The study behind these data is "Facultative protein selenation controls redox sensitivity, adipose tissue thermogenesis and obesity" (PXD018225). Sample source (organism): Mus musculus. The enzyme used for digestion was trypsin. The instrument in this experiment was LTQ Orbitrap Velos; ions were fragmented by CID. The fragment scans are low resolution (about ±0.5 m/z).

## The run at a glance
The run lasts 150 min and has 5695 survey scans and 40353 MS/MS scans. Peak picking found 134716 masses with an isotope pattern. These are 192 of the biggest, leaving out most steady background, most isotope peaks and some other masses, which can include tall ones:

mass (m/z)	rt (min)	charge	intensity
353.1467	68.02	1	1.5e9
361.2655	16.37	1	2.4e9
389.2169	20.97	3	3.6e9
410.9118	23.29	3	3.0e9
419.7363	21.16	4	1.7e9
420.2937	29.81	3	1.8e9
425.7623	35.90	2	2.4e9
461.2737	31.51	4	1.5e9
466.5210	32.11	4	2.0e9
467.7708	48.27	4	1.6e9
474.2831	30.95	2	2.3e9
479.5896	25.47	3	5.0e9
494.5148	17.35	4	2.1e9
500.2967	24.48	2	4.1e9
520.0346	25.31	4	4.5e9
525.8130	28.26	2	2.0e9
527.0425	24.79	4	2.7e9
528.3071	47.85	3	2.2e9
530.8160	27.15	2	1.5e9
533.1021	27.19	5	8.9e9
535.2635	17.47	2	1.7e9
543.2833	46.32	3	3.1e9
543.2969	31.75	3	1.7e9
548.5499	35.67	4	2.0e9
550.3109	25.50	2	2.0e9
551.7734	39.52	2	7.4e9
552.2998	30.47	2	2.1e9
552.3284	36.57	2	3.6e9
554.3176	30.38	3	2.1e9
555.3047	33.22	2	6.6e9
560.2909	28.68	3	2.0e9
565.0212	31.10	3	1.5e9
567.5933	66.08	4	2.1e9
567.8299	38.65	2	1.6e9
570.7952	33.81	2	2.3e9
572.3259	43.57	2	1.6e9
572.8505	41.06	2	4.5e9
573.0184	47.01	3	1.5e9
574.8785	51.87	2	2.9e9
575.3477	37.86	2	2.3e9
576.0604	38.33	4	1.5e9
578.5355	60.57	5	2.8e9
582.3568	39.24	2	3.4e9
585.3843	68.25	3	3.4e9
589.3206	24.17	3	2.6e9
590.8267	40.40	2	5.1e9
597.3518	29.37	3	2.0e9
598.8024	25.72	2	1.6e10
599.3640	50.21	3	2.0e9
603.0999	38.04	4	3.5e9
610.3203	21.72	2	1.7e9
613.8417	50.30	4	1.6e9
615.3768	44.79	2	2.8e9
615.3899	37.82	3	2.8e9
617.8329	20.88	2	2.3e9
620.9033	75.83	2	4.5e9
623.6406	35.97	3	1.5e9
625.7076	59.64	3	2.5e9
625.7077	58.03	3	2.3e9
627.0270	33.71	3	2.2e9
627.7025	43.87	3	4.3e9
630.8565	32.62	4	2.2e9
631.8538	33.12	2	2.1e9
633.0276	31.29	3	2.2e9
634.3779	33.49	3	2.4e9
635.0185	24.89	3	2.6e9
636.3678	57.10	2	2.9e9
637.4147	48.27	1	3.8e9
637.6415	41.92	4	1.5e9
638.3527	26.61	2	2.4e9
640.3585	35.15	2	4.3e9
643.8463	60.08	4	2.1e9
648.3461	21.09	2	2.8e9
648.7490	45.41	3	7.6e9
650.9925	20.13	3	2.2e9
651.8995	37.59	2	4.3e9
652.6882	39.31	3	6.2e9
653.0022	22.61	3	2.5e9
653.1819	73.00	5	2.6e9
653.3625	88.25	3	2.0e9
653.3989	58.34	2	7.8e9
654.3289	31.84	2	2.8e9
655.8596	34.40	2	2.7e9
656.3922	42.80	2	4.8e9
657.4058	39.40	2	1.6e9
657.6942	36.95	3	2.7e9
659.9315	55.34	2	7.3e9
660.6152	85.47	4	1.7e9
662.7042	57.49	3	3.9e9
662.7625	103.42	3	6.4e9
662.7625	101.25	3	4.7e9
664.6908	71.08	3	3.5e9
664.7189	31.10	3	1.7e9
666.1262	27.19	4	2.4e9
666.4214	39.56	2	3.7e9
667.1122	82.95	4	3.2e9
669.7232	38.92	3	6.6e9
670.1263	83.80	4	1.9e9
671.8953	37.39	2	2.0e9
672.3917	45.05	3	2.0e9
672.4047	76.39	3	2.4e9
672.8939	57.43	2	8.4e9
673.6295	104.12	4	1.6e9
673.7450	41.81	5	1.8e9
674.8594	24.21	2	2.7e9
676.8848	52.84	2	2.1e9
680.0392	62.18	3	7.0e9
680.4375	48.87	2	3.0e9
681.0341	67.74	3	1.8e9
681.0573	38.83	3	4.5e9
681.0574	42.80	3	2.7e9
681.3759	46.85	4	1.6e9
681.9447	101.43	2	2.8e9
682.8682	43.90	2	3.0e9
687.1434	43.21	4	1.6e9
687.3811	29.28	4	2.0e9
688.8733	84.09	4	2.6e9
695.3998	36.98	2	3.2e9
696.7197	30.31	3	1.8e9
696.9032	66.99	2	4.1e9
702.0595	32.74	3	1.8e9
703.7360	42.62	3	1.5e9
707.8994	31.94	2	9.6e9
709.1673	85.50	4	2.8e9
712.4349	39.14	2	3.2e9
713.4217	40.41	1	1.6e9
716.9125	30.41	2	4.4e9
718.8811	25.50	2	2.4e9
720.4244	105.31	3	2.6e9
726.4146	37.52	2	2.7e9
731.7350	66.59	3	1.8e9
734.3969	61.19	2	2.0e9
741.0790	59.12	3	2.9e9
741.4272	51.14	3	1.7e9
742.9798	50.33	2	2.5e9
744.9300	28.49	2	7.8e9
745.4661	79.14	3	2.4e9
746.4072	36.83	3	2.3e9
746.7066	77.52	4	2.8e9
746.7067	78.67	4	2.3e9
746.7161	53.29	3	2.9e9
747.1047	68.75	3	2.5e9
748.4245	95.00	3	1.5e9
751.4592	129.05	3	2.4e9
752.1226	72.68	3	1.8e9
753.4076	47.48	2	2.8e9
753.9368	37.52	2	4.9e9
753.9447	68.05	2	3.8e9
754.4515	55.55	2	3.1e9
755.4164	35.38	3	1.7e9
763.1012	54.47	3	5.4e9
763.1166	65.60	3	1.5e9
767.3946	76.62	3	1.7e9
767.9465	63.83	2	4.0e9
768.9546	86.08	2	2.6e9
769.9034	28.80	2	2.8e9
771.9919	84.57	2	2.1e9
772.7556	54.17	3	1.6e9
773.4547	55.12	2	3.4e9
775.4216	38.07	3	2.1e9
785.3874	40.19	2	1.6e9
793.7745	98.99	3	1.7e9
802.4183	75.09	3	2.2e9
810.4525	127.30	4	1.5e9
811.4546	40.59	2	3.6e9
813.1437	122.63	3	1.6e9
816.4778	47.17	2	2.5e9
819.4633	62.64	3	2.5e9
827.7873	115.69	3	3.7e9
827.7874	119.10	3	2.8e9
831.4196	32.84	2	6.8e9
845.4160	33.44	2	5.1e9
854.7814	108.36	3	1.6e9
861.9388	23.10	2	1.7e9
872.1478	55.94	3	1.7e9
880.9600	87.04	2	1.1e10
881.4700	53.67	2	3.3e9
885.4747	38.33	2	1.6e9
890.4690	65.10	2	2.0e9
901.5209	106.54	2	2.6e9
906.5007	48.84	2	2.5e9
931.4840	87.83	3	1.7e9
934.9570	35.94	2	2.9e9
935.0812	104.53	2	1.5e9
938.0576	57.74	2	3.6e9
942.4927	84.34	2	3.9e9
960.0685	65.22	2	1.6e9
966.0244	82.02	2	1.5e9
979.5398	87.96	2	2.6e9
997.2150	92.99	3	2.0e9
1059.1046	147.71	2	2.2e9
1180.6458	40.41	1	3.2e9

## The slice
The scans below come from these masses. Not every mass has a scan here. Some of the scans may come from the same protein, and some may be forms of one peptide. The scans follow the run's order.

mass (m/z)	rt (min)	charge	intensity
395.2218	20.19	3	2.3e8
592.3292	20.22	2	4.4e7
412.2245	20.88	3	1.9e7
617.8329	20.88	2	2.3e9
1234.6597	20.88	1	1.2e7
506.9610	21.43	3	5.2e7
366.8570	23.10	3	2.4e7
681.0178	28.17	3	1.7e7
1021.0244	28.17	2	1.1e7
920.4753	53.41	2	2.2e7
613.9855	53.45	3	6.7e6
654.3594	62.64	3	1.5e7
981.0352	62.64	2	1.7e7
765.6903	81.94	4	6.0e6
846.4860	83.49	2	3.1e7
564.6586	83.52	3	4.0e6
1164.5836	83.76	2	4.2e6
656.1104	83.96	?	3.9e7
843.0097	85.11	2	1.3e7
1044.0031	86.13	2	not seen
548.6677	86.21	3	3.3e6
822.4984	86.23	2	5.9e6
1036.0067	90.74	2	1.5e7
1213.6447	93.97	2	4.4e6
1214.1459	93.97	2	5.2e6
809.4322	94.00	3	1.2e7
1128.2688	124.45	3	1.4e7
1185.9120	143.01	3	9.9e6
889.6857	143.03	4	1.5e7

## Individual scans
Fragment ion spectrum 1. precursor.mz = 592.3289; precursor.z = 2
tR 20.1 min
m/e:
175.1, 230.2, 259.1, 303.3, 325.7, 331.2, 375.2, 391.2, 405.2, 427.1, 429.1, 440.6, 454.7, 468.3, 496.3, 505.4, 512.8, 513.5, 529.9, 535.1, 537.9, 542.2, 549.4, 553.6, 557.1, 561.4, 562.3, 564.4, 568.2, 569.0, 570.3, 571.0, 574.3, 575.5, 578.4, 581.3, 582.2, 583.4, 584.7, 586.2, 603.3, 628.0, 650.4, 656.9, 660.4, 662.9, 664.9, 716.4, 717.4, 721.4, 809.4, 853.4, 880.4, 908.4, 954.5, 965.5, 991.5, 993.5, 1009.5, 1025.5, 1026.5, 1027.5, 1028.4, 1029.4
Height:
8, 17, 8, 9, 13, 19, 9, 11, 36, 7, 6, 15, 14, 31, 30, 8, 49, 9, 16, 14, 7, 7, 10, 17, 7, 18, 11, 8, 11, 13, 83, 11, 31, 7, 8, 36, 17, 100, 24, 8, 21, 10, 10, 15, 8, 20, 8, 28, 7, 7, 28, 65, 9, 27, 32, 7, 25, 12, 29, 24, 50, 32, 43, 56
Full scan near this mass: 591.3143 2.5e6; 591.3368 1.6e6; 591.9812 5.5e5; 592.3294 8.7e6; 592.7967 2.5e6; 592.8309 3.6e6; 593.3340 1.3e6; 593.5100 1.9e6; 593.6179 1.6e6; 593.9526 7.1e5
Proposed peptide: [TMT6plex]-THIC[Nethylmaleimide]VTR
P(correct): 99%
Interpreted peaks: y1 at 175.1, y2-NH3 at 259.1, a1 at 303.3, b1 at 331.2, y3 at 375.2, b4^2+ at 405.2, y6^2+ at 427.1, b5^2+ at 454.7, b2 at 468.3, b6^2+ at 505.4, b3-NH3 at 564.4, b3 at 581.3, b3 iso1 at 582.2, parent-H2O^2+ at 583.4, y4-NH3 at 586.2, y4 at 603.3, y5 at 716.4, y5 iso1 at 717.4, b4 at 809.4, y6 at 853.4, b5 at 908.4, b6-H2O at 991.5, b6 at 1009.5

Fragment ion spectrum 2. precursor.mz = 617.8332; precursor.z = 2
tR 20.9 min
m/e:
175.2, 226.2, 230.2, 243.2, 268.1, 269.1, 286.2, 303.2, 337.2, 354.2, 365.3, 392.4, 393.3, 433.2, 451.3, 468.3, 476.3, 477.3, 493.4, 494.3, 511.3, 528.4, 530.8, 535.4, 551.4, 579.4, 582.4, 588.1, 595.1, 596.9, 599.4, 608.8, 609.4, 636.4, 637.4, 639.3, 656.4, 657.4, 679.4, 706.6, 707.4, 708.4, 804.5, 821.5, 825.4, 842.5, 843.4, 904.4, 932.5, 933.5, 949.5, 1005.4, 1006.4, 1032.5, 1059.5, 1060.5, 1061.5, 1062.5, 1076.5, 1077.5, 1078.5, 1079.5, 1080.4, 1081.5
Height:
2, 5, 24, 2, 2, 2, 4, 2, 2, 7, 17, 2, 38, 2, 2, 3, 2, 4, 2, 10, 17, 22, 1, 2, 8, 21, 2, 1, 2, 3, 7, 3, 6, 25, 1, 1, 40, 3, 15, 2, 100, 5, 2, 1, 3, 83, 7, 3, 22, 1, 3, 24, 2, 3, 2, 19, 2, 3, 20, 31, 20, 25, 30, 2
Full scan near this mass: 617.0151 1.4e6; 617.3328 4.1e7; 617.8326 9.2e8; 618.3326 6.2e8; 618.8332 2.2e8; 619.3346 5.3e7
Proposed peptide: [TMT6plex]-YWGAPQQR
P(correct): 99%
Interpreted peaks: y2-NH3 at 286.2, y2 at 303.2, a1 at 365.3, b1 at 393.3, y4-NH3 at 511.3, y4 at 528.4, a2 at 551.4, b2 at 579.4, y5 at 599.4, parent-H2O^2+ at 608.8, b3 at 636.4, b3 iso1 at 637.4, y6 at 656.4, y6 iso1 at 657.4, a4 at 679.4, b4 at 707.4, b4 iso1 at 708.4, b5 at 804.5, y7-NH3 at 825.4, y7 at 842.5, y7 iso1 at 843.4, b6 at 932.5, b6 iso1 at 933.5, a7 at 1032.5, b7 at 1060.5, b7 iso1 at 1061.5

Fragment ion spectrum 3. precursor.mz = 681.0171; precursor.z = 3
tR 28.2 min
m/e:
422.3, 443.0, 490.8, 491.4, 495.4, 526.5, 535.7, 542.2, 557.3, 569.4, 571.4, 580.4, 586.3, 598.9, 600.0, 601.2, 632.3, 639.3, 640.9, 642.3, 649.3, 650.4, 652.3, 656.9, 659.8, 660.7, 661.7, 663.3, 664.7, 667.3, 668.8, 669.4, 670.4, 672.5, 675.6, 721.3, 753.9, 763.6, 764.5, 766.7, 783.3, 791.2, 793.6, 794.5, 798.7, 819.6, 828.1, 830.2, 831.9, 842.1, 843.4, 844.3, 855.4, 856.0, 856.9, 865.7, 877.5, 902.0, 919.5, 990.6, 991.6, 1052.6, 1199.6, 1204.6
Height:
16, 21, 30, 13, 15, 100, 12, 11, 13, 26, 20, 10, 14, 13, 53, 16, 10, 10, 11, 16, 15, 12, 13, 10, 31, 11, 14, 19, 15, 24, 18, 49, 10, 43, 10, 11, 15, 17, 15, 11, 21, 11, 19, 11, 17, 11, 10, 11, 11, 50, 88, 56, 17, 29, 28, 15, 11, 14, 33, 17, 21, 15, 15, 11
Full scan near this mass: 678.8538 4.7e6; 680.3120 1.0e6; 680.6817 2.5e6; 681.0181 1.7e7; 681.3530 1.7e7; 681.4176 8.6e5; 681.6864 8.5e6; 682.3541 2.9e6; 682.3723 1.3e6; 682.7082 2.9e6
Proposed peptide: [TMT6plex]-GGADAPGPAGAFPASAASSPR
P(correct): 90%
Interpreted peaks: b10^2+ at 490.8, b11^2+ at 526.5, b12^2+ at 600.0, y15^2+ at 672.5, b17^2+ at 798.7, b18^2+ at 842.1, y9 at 843.4, y9 iso1 at 844.3, y10 at 990.6

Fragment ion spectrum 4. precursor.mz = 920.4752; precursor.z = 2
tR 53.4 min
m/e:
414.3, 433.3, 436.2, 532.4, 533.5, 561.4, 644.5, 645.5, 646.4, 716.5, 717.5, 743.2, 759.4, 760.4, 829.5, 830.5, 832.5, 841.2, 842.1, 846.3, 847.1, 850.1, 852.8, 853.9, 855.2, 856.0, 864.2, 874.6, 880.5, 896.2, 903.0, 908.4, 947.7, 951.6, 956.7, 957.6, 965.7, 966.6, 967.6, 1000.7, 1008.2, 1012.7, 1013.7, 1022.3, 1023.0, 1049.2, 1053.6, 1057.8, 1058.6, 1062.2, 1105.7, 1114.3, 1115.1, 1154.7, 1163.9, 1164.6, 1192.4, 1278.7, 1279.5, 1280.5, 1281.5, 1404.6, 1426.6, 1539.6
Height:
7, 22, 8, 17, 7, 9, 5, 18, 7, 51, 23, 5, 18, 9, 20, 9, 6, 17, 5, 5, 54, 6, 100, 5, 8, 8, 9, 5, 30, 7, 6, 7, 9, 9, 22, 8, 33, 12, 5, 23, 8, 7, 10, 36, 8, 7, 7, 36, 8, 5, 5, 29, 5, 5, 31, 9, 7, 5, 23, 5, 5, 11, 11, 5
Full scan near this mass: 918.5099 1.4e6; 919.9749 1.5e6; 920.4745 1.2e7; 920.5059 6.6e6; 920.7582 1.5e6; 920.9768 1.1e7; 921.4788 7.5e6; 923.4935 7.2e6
Proposed peptide: [TMT6plex]-AIFPNGQFQGDNFR
P(correct): 90%
Interpreted peaks: b2 at 414.3, y7-H2O^2+ at 433.3, y3 at 436.2, b3 at 561.4, b6 at 829.5, b6 iso1 at 830.5, y11 at 1279.5, y11 iso1 at 1280.5, b11 at 1404.6, y12 at 1426.6, y13 at 1539.6

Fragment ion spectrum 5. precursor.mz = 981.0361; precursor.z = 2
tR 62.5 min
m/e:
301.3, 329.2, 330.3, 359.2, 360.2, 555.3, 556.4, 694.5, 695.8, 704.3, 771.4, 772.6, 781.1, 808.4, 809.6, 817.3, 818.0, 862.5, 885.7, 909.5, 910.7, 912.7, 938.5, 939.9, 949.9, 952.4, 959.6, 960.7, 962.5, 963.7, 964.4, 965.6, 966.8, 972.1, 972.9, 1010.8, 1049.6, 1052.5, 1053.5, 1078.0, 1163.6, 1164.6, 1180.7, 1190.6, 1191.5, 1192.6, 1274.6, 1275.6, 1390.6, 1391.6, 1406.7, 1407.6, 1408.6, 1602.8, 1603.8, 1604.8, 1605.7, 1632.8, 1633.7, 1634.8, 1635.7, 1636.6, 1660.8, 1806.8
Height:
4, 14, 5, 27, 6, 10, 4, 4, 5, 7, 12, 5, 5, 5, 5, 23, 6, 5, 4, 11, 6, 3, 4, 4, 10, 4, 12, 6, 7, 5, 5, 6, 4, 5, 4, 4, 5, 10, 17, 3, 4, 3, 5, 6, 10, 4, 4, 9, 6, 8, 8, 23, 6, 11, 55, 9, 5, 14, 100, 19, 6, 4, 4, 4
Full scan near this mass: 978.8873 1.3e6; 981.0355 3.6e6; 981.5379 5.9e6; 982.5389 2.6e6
Proposed peptide: [TMT6plex]-VPEPEQPALPSLDPSR
P(correct): 90%
Interpreted peaks: a1 at 301.3, b1 at 329.2, y3 at 359.2, y3 iso1 at 360.2, b3 at 555.3, b3 iso1 at 556.4, y7 at 771.4, y15^2+ at 817.3, b6 at 909.5, b6 iso1 at 910.7, y9-NH3 at 938.5, parent-H2O^2+ at 972.1, a8 at 1049.6, y10 at 1052.5, y11-NH3 at 1163.6, y11 at 1180.7, b9 at 1190.6, y13 at 1406.7, b13 at 1602.8, y15 at 1632.8

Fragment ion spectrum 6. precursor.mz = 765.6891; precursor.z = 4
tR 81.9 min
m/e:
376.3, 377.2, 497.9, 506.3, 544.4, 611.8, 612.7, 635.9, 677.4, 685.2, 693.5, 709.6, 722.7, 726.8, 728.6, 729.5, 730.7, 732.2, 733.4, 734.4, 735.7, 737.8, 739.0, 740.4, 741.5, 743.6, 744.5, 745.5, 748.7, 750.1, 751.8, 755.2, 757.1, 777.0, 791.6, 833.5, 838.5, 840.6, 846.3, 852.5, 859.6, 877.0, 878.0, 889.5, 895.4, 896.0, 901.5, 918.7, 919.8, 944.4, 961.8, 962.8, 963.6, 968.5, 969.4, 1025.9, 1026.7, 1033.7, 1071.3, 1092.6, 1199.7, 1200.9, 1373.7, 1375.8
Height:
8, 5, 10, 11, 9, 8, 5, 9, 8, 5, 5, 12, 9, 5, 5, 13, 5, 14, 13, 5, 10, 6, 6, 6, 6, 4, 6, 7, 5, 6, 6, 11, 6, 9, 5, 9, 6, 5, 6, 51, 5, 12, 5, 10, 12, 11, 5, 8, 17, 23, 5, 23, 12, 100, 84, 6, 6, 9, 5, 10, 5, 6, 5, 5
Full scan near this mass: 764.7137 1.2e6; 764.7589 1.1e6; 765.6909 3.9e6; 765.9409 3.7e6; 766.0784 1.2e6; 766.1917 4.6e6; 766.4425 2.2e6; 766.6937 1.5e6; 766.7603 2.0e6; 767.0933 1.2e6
Proposed peptide: [TMT6plex]-FEPEYSQIK[TMT6plex]QEVENFK[TMT6plex]K[TMT6plex]
P(correct): 99%
Interpreted peaks: y1 at 376.3, y4^2+ at 497.9, b2 at 506.3, y6^2+ at 611.8, y12^3+ at 722.7, b4 at 732.2, y8^2+ at 740.4, y13^3+ at 777.0, y15^3+ at 852.5, b11^2+ at 919.8, b13^2+ at 1033.7

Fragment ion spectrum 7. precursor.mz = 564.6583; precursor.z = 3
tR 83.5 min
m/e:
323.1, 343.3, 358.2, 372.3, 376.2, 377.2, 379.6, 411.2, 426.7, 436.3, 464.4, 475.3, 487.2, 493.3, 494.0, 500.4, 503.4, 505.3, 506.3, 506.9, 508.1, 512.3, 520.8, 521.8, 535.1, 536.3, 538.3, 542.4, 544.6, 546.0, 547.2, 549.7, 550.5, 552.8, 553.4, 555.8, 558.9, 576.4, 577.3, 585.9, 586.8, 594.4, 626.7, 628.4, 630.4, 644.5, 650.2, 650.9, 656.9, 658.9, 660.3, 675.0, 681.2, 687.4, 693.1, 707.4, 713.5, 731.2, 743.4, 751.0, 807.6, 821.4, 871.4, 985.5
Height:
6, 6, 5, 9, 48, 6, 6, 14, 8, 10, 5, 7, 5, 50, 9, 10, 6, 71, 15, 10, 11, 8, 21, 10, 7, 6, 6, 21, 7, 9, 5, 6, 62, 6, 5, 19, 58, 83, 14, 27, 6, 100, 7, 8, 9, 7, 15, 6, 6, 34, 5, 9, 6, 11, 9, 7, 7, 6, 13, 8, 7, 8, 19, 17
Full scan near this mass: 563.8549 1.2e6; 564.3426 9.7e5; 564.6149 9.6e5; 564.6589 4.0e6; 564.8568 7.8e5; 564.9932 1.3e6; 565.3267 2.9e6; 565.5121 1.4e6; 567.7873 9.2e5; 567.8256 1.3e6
Proposed peptide: [TMT6plex]-LTWLQNMAEK[TMT6plex]
P(correct): 99%
Interpreted peaks: b1 at 343.3, y1 at 376.2, y1 iso1 at 377.2, y5^2+ at 411.2, b5^2+ at 436.3, y6^2+ at 475.3, b6^2+ at 493.3, y2 at 505.3, y2 iso1 at 506.3, y3 at 576.4, y3 iso1 at 577.3, b8^2+ at 594.4, b3 at 630.4, b9^2+ at 658.9, y4 at 707.4, b4 at 743.4, y5 at 821.4, b5 at 871.4, b6 at 985.5

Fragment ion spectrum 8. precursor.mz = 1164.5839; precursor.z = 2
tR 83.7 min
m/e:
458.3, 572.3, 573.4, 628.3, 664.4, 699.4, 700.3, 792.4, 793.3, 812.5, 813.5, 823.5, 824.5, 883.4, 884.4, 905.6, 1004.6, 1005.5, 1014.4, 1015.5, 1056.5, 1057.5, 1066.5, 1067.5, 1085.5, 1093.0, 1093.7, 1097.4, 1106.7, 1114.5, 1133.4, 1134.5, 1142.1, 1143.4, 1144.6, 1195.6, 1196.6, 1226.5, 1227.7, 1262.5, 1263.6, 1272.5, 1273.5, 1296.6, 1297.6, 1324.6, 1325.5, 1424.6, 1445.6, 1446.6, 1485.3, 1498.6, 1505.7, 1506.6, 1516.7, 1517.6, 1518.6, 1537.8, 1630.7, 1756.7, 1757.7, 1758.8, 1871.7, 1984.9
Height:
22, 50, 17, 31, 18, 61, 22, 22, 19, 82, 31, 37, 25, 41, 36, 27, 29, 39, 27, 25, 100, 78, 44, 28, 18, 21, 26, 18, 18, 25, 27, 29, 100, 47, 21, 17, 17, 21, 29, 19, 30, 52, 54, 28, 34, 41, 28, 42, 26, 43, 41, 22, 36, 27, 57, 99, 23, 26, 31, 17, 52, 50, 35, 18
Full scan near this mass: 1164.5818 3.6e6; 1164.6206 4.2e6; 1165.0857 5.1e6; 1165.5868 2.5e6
Proposed peptide: [TMT6plex]-C[Nethylmaleimide]IGAIAMT[Formyl]EPGAGSDLQGVR
P(correct): 60%
Also possible: [TMT6plex]-C[Nethylmaleimide]IGAIAMTEPGAGS[Formyl]DLQGVR [20%]
The fragments leave the site open.
Interpreted peaks, taking the likeliest candidate: b1 at 458.3, y5 at 572.3, y5 iso1 at 573.4, b3 at 628.3, b4 at 699.4, b4 iso1 at 700.3, b5 at 812.5, b5 iso1 at 813.5, b6 at 883.4, b7 at 1014.4, y11 at 1056.5, y11 iso1 at 1057.5, b9 at 1272.5, y13-H2O at 1296.6, y13-NH3 at 1297.6, y14 at 1445.6, y15-H2O at 1498.6, y15 at 1516.7, b15 at 1756.7, y18 at 1757.7, y18 iso1 at 1758.8

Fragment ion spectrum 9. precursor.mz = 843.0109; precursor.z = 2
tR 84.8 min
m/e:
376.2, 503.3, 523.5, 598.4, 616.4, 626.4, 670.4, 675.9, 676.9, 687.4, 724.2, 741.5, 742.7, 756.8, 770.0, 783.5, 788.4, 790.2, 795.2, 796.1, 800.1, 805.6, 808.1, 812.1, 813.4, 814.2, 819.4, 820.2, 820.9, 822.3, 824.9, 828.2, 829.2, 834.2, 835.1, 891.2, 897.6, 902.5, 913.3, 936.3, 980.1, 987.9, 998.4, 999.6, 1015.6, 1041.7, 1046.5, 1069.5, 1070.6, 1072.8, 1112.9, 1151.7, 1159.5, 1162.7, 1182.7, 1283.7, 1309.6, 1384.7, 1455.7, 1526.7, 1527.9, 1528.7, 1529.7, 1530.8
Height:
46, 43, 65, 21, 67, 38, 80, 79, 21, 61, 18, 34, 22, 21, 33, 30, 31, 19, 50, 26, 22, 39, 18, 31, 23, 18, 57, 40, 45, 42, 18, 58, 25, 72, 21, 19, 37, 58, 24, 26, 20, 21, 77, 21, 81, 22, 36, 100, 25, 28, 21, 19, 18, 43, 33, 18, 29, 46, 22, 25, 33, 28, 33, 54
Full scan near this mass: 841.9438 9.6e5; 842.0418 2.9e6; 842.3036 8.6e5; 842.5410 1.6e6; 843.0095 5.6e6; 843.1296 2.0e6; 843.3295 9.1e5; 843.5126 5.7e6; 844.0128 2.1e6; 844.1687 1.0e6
Proposed peptide: [TMT6plex]-ATTLATNIFFK[TMT6plex]
P(correct): 99%
Interpreted peaks: y1 at 376.2, b3 at 503.3, y2 at 523.5, b4-H2O at 598.4, b4 at 616.4, y3 at 670.4, b5 at 687.4, y4 at 783.5, b6 at 788.4, parent-H2O^2+ at 834.2, y5 at 897.6, b7 at 902.5, y6 at 998.4, b8 at 1015.6, y7 at 1069.5, y7 iso1 at 1070.6, b9 at 1162.7, y8 at 1182.7, y9 at 1283.7, b10 at 1309.6, y10 at 1384.7

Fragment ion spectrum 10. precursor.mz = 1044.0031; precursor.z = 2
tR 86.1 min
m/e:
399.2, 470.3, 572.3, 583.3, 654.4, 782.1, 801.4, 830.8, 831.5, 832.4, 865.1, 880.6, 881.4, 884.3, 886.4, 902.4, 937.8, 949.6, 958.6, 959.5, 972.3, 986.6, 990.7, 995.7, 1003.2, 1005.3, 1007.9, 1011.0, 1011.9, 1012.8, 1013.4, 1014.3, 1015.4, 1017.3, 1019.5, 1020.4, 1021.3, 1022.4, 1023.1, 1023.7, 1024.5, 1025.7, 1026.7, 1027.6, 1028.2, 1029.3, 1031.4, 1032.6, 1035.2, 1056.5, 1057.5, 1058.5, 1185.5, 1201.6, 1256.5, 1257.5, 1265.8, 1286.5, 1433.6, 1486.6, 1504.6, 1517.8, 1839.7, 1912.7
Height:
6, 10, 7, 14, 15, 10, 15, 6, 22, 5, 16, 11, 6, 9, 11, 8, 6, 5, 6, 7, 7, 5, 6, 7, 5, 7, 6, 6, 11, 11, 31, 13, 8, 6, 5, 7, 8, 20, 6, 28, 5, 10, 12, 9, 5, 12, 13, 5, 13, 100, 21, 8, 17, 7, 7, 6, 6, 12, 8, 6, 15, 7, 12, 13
Proposed peptide: C[Nethylmaleimide]IGAIAM[Oxidation]TEPGAGSDLQGVR
P(correct): 99%
Interpreted peaks: b3 at 399.2, b4 at 470.3, y5 at 572.3, b5 at 583.3, b6 at 654.4, b7 at 801.4, y8 at 831.5, y8 iso1 at 832.4, b8-H2O or y9-H2O at 884.3, y9 or b8 at 902.4, y10 at 959.5, b9-H2O at 1013.4, b9-H2O iso1 at 1014.3, b9 at 1031.4, parent-H2O^2+ at 1035.2, y11 at 1056.5, y11 iso1 at 1057.5, y12 or b11 at 1185.5, b12 at 1256.5, b12 iso1 at 1257.5, y13 at 1286.5, y14 at 1433.6, y15-H2O at 1486.6, y15 at 1504.6, b19 at 1912.7

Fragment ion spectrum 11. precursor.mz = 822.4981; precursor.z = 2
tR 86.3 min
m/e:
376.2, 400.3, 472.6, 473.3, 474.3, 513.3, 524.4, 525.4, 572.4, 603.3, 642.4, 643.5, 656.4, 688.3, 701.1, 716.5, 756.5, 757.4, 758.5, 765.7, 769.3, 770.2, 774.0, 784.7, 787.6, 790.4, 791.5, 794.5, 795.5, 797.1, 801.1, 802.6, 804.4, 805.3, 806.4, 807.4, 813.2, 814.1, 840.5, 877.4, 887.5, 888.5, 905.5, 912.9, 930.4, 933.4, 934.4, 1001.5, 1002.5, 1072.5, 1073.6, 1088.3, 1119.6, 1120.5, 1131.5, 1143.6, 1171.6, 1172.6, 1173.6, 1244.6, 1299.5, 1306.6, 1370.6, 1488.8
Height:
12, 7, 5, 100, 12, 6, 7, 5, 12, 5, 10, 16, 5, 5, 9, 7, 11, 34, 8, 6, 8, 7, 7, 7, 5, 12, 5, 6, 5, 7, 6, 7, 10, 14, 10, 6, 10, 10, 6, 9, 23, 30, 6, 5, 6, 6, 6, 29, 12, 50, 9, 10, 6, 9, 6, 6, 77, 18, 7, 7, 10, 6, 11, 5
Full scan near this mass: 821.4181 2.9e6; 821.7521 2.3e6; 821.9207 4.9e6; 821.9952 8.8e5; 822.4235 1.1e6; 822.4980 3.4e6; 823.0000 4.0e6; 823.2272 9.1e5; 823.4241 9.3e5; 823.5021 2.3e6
Proposed peptide: [TMT6plex]-AVIEDMLAVPK[TMT6plex]
P(correct): 99%
Interpreted peaks: y1 at 376.2, b2 at 400.3, y2 at 473.3, y2 iso1 at 474.3, b3 at 513.3, y3 at 572.4, b4 at 642.4, y4 at 643.5, y5 at 756.5, b5 at 757.4, b5 iso1 at 758.5, parent-H2O^2+ at 813.2, y6 at 887.5, b6 at 888.5, b7 at 1001.5, y7 at 1002.5, b8 at 1072.5, b8 iso1 at 1073.6, y8 at 1131.5, a9 at 1143.6, b9 at 1171.6, b9 iso1 at 1172.6, y9 at 1244.6

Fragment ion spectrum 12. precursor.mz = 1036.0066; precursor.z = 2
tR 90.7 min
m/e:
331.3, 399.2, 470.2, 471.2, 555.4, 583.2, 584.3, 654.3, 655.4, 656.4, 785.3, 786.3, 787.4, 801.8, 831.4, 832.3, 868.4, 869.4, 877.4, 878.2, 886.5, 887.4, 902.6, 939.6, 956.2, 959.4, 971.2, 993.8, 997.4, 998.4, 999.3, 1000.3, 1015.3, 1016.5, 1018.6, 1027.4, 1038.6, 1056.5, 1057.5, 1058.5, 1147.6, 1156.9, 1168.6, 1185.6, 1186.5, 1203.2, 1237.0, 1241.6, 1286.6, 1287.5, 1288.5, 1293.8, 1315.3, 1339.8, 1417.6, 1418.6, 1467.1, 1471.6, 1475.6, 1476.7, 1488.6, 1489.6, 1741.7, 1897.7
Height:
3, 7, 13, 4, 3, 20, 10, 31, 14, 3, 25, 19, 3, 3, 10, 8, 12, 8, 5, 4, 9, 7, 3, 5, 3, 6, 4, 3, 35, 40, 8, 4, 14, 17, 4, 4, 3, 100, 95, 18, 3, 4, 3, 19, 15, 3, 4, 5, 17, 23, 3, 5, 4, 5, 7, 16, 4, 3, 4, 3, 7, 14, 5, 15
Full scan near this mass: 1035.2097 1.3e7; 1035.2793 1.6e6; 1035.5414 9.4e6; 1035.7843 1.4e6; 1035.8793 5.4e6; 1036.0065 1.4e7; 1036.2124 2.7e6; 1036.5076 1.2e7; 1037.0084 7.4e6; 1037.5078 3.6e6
Against scan 10, this peptide measures about 15.99 Da lighter. Recurring here: that scan's b3, b4, b5, b6, y8, y10, y11 and y13. Shifted by that mass: that scan's b7 to 785.3, b9 to 1015.3, y14 to 1417.6, y15 to 1488.6.
Proposed peptide: C[Nethylmaleimide]IGAIAMTEPGAGSDLQGVR
P(correct): 99%
Interpreted peaks: y3 at 331.3, b3 at 399.2, b4 at 470.2, b4 iso1 at 471.2, b5 at 583.2, b5 iso1 at 584.3, b6 at 654.3, b6 iso1 at 655.4, b7 at 785.3, y8 at 831.4, b8-H2O at 868.4, b8 at 886.5, b8 iso1 at 887.4, y9 at 902.6, y10 at 959.4, b9-H2O at 997.4, b9-NH3 at 998.4, b9-NH3 iso1 at 999.3, b9 at 1015.3, y11-H2O at 1038.6, y11 at 1056.5, y12-NH3 at 1168.6, y12 at 1185.6, y12 iso1 at 1186.5, y13 at 1286.6, y14 at 1417.6, y15 at 1488.6

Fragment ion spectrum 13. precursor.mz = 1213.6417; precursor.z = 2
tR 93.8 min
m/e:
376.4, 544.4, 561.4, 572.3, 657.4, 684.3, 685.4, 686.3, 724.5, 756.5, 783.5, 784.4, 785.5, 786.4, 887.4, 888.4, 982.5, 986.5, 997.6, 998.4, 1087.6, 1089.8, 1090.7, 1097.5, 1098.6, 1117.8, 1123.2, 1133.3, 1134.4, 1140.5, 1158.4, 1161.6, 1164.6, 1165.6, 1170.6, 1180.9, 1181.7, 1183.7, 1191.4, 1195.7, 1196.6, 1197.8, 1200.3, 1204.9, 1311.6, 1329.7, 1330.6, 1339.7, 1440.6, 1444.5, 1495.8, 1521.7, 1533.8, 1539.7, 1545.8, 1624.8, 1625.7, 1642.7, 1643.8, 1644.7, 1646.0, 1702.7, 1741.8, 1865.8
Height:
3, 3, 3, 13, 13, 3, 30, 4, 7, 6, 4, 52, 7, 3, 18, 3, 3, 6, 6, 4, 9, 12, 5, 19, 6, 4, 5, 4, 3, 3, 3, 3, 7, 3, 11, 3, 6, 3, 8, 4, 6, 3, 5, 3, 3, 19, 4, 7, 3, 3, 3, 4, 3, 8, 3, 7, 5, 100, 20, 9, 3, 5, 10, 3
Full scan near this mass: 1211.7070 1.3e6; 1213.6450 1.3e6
Proposed peptide: [TMT6plex]-C[Nethylmaleimide]NLVPTDEITVYYNAK[TMT6plex]
P(correct): 99%
Interpreted peaks: y1 at 376.4, y3 at 561.4, b2 at 572.3, a3 at 657.4, b3 at 685.4, b3 iso1 at 686.3, y4 at 724.5, a4 at 756.5, b4 at 784.4, b4 iso1 at 785.5, y5 at 887.4, y5 iso1 at 888.4, b6 at 982.5, y6 at 986.5, y7 at 1087.6, b7 at 1097.5, b7 iso1 at 1098.6, y9 at 1329.7, y9 iso1 at 1330.6, b9 at 1339.7, b10 at 1440.6, b11-H2O at 1521.7, b11 at 1539.7, y11 at 1545.8, y12-H2O at 1624.8, y12 at 1642.7, y12 iso1 at 1643.8, b12 at 1702.7, y13 at 1741.8, b13 at 1865.8

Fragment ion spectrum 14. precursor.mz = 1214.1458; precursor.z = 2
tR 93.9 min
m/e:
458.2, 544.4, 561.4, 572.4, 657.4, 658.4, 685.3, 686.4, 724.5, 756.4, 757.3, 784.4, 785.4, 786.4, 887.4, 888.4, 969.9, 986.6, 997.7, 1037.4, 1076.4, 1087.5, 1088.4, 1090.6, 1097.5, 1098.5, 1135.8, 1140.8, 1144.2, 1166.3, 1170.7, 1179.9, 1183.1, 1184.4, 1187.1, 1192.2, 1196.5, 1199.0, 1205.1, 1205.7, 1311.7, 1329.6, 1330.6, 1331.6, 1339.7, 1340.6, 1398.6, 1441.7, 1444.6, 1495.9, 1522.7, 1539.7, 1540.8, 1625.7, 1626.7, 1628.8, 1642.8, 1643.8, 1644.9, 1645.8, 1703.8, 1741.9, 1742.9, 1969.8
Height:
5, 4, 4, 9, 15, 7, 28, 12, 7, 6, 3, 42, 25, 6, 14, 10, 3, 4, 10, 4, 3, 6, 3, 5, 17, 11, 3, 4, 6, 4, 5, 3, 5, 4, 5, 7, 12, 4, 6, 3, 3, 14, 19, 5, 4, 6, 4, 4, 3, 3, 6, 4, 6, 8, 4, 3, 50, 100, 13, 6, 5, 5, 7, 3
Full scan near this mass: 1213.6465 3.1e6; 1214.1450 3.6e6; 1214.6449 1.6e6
Proposed peptide: [TMT6plex]-C[Nethylmaleimide]NLVPTDEITVYYNAK[TMT6plex] at M+1
P(correct): 98%
Interpreted peaks: b1 at 458.2, y3 at 561.4, b2 at 572.4, a3 at 657.4, b3 at 685.3, b3 iso1 at 686.4, y4 at 724.5, a4 at 756.4, b4 at 784.4, b4 iso1 at 785.4, y5 at 887.4, y6 at 986.6, y7 at 1087.5, y7 iso1 at 1088.4, b7 at 1097.5, b7 iso1 at 1098.5, y9 at 1329.6, b9 at 1339.7, y10 at 1444.6, b11-NH3 at 1522.7, b11 at 1539.7, y12-NH3 at 1625.7, y12-NH3 iso1 at 1626.7, y12 at 1642.8, y13 at 1741.9

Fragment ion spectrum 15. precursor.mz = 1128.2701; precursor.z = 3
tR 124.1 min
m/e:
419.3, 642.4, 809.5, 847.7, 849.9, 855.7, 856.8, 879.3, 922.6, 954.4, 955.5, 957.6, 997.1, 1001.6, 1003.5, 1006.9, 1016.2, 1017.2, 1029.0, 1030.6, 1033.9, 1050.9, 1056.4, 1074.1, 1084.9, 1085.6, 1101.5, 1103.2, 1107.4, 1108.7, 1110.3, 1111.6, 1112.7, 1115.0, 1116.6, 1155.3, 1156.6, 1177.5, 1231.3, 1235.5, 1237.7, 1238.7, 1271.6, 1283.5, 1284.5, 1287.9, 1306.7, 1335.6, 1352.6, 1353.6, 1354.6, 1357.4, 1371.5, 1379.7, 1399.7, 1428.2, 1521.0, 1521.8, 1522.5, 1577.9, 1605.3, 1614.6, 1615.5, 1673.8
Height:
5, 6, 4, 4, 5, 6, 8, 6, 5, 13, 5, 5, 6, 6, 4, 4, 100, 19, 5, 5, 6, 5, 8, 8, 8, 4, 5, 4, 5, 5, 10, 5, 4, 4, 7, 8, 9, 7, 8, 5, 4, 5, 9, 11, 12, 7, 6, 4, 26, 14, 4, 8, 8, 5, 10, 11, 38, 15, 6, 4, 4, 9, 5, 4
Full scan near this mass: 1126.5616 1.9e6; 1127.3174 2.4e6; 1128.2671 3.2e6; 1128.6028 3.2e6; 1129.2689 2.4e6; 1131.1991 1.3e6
Proposed peptide: [TMT6plex]-LPANALLGEEN[Deamidated]K[TMT6plex]GFYYLMQELPQER
P(correct): 99%
Interpreted peaks: y5 at 642.4, b6 at 809.5, b12^2+ at 855.7, b7 at 922.6, b14^2+ at 957.6, y14^2+ at 1016.2, y8 at 1030.6, b9 at 1108.7, y18^2+ at 1231.3, b10 at 1237.7, y19^2+ at 1287.9, b11 at 1352.6, b11 iso1 at 1353.6, y21^2+ at 1379.7, y24^2+ at 1521.0, y13 at 1673.8

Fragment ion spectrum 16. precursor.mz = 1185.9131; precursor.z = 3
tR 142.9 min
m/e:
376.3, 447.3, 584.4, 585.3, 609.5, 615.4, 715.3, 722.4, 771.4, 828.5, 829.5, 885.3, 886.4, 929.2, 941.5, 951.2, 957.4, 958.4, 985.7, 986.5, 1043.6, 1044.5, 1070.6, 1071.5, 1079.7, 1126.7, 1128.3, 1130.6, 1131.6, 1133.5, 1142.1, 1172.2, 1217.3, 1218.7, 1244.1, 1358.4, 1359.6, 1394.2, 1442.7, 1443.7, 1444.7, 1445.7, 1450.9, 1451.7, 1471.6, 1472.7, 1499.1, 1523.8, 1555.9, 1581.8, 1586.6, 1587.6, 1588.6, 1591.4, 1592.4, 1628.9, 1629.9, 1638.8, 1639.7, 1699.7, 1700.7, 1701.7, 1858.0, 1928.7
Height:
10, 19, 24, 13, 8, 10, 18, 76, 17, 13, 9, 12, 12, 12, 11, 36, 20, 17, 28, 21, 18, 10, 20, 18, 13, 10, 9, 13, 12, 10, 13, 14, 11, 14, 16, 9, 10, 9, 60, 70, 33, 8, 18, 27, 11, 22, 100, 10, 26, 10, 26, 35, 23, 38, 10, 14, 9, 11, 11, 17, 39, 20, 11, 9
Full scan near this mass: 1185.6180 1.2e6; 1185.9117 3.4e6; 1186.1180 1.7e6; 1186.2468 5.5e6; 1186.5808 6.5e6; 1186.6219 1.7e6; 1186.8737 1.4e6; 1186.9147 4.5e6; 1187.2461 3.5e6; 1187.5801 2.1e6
Proposed peptide: [TMT6plex]-AC[Nethylmaleimide]IENGTSC[Nethylmaleimide]IDIC[Nethylmaleimide]GEPQFLELMHAK[TMT6plex]
P(correct): 99%
Interpreted peaks: y1 at 376.3, y2 at 447.3, y3 at 584.4, y8^2+ at 609.5, y4 at 715.3, y10^2+ at 722.4, b4 at 771.4, y5 at 828.5, b5 at 885.3, y13^2+ or y21^3+ at 929.2, y6 at 957.4, y14^2+ at 985.7, y7 at 1070.6, b8 at 1130.6, b9 at 1358.4, y10 at 1442.7, a10 at 1443.7, b10 at 1471.6, b24-H2O^2+ at 1581.8, b11 at 1586.6, y12 at 1628.9, y12 iso1 at 1629.9, b12 at 1699.7

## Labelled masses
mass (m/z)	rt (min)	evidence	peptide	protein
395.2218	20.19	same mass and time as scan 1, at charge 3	[TMT6plex]-THIC[Nethylmaleimide]VTR	Acadl
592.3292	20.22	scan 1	[TMT6plex]-THIC[Nethylmaleimide]VTR	Acadl
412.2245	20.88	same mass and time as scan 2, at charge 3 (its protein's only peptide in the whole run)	[TMT6plex]-YWGAPQQR	Pex16 (rests on one peptide)
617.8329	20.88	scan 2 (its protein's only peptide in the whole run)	[TMT6plex]-YWGAPQQR	Pex16 (rests on one peptide)
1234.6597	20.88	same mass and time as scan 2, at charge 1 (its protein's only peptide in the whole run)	[TMT6plex]-YWGAPQQR	Pex16 (rests on one peptide)
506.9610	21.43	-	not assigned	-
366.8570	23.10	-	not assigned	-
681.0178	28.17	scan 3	[TMT6plex]-GGADAPGPAGAFPASAASSPR	Gas1
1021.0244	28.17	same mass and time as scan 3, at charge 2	[TMT6plex]-GGADAPGPAGAFPASAASSPR	Gas1
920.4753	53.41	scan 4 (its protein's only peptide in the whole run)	[TMT6plex]-AIFPNGQFQGDNFR	Cblb (rests on one peptide)
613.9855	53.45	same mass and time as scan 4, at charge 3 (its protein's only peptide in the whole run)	[TMT6plex]-AIFPNGQFQGDNFR	Cblb (rests on one peptide)
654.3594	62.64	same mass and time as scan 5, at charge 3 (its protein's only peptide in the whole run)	[TMT6plex]-VPEPEQPALPSLDPSR	Ppp1r12c (rests on one peptide)
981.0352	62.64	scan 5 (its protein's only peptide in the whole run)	[TMT6plex]-VPEPEQPALPSLDPSR	Ppp1r12c (rests on one peptide)
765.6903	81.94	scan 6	[TMT6plex]-FEPEYSQIK[TMT6plex]QEVENFK[TMT6plex]K[TMT6plex]	Larp1
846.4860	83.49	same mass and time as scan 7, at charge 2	[TMT6plex]-LTWLQNMAEK[TMT6plex]	Dock8
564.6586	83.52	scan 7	[TMT6plex]-LTWLQNMAEK[TMT6plex]	Dock8
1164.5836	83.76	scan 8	[TMT6plex]-C[Nethylmaleimide]IGAIAMT[Formyl]EPGAGSDLQGVR (uncertain)	Acadl, if the peptide is right
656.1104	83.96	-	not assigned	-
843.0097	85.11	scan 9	[TMT6plex]-ATTLATNIFFK[TMT6plex]	Dock8
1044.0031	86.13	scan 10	C[Nethylmaleimide]IGAIAM[Oxidation]TEPGAGSDLQGVR	Acadl
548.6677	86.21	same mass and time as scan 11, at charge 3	[TMT6plex]-AVIEDMLAVPK[TMT6plex]	Gas1
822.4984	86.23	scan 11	[TMT6plex]-AVIEDMLAVPK[TMT6plex]	Gas1
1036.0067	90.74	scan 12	C[Nethylmaleimide]IGAIAMTEPGAGSDLQGVR	Acadl
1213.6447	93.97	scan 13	[TMT6plex]-C[Nethylmaleimide]NLVPTDEITVYYNAK[TMT6plex]	Iars1
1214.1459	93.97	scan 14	[TMT6plex]-C[Nethylmaleimide]NLVPTDEITVYYNAK[TMT6plex] at M+1	Iars1
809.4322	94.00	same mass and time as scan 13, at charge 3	[TMT6plex]-C[Nethylmaleimide]NLVPTDEITVYYNAK[TMT6plex]	Iars1
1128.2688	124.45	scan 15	[TMT6plex]-LPANALLGEEN[Deamidated]K[TMT6plex]GFYYLMQELPQER	Acadl
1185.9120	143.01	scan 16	[TMT6plex]-AC[Nethylmaleimide]IENGTSC[Nethylmaleimide]IDIC[Nethylmaleimide]GEPQFLELMHAK[TMT6plex]	Sccpdh
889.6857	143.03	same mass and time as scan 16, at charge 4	[TMT6plex]-AC[Nethylmaleimide]IENGTSC[Nethylmaleimide]IDIC[Nethylmaleimide]GEPQFLELMHAK[TMT6plex]	Sccpdh

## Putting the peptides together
- Scans 1, 10, 12 and 15: 3 peptides of Long-chain specific acyl-CoA dehydrogenase, mitochondrial (Acadl, P51174). These scans cover residues 166-185, 268-292 and 339-345 of its 430 residues. Scan 8 may belong here too.
- Scans 3 and 11: 2 peptides of Growth arrest-specific protein 1 (Gas1, Q01721). These scans cover residues 79-99 and 201-211 of its 343 residues.
- Scans 7 and 9: 2 peptides of Dedicator of cytokinesis protein 8 (Dock8, Q8C147). These scans cover residues 464-474 and 1643-1652 of its 2100 residues.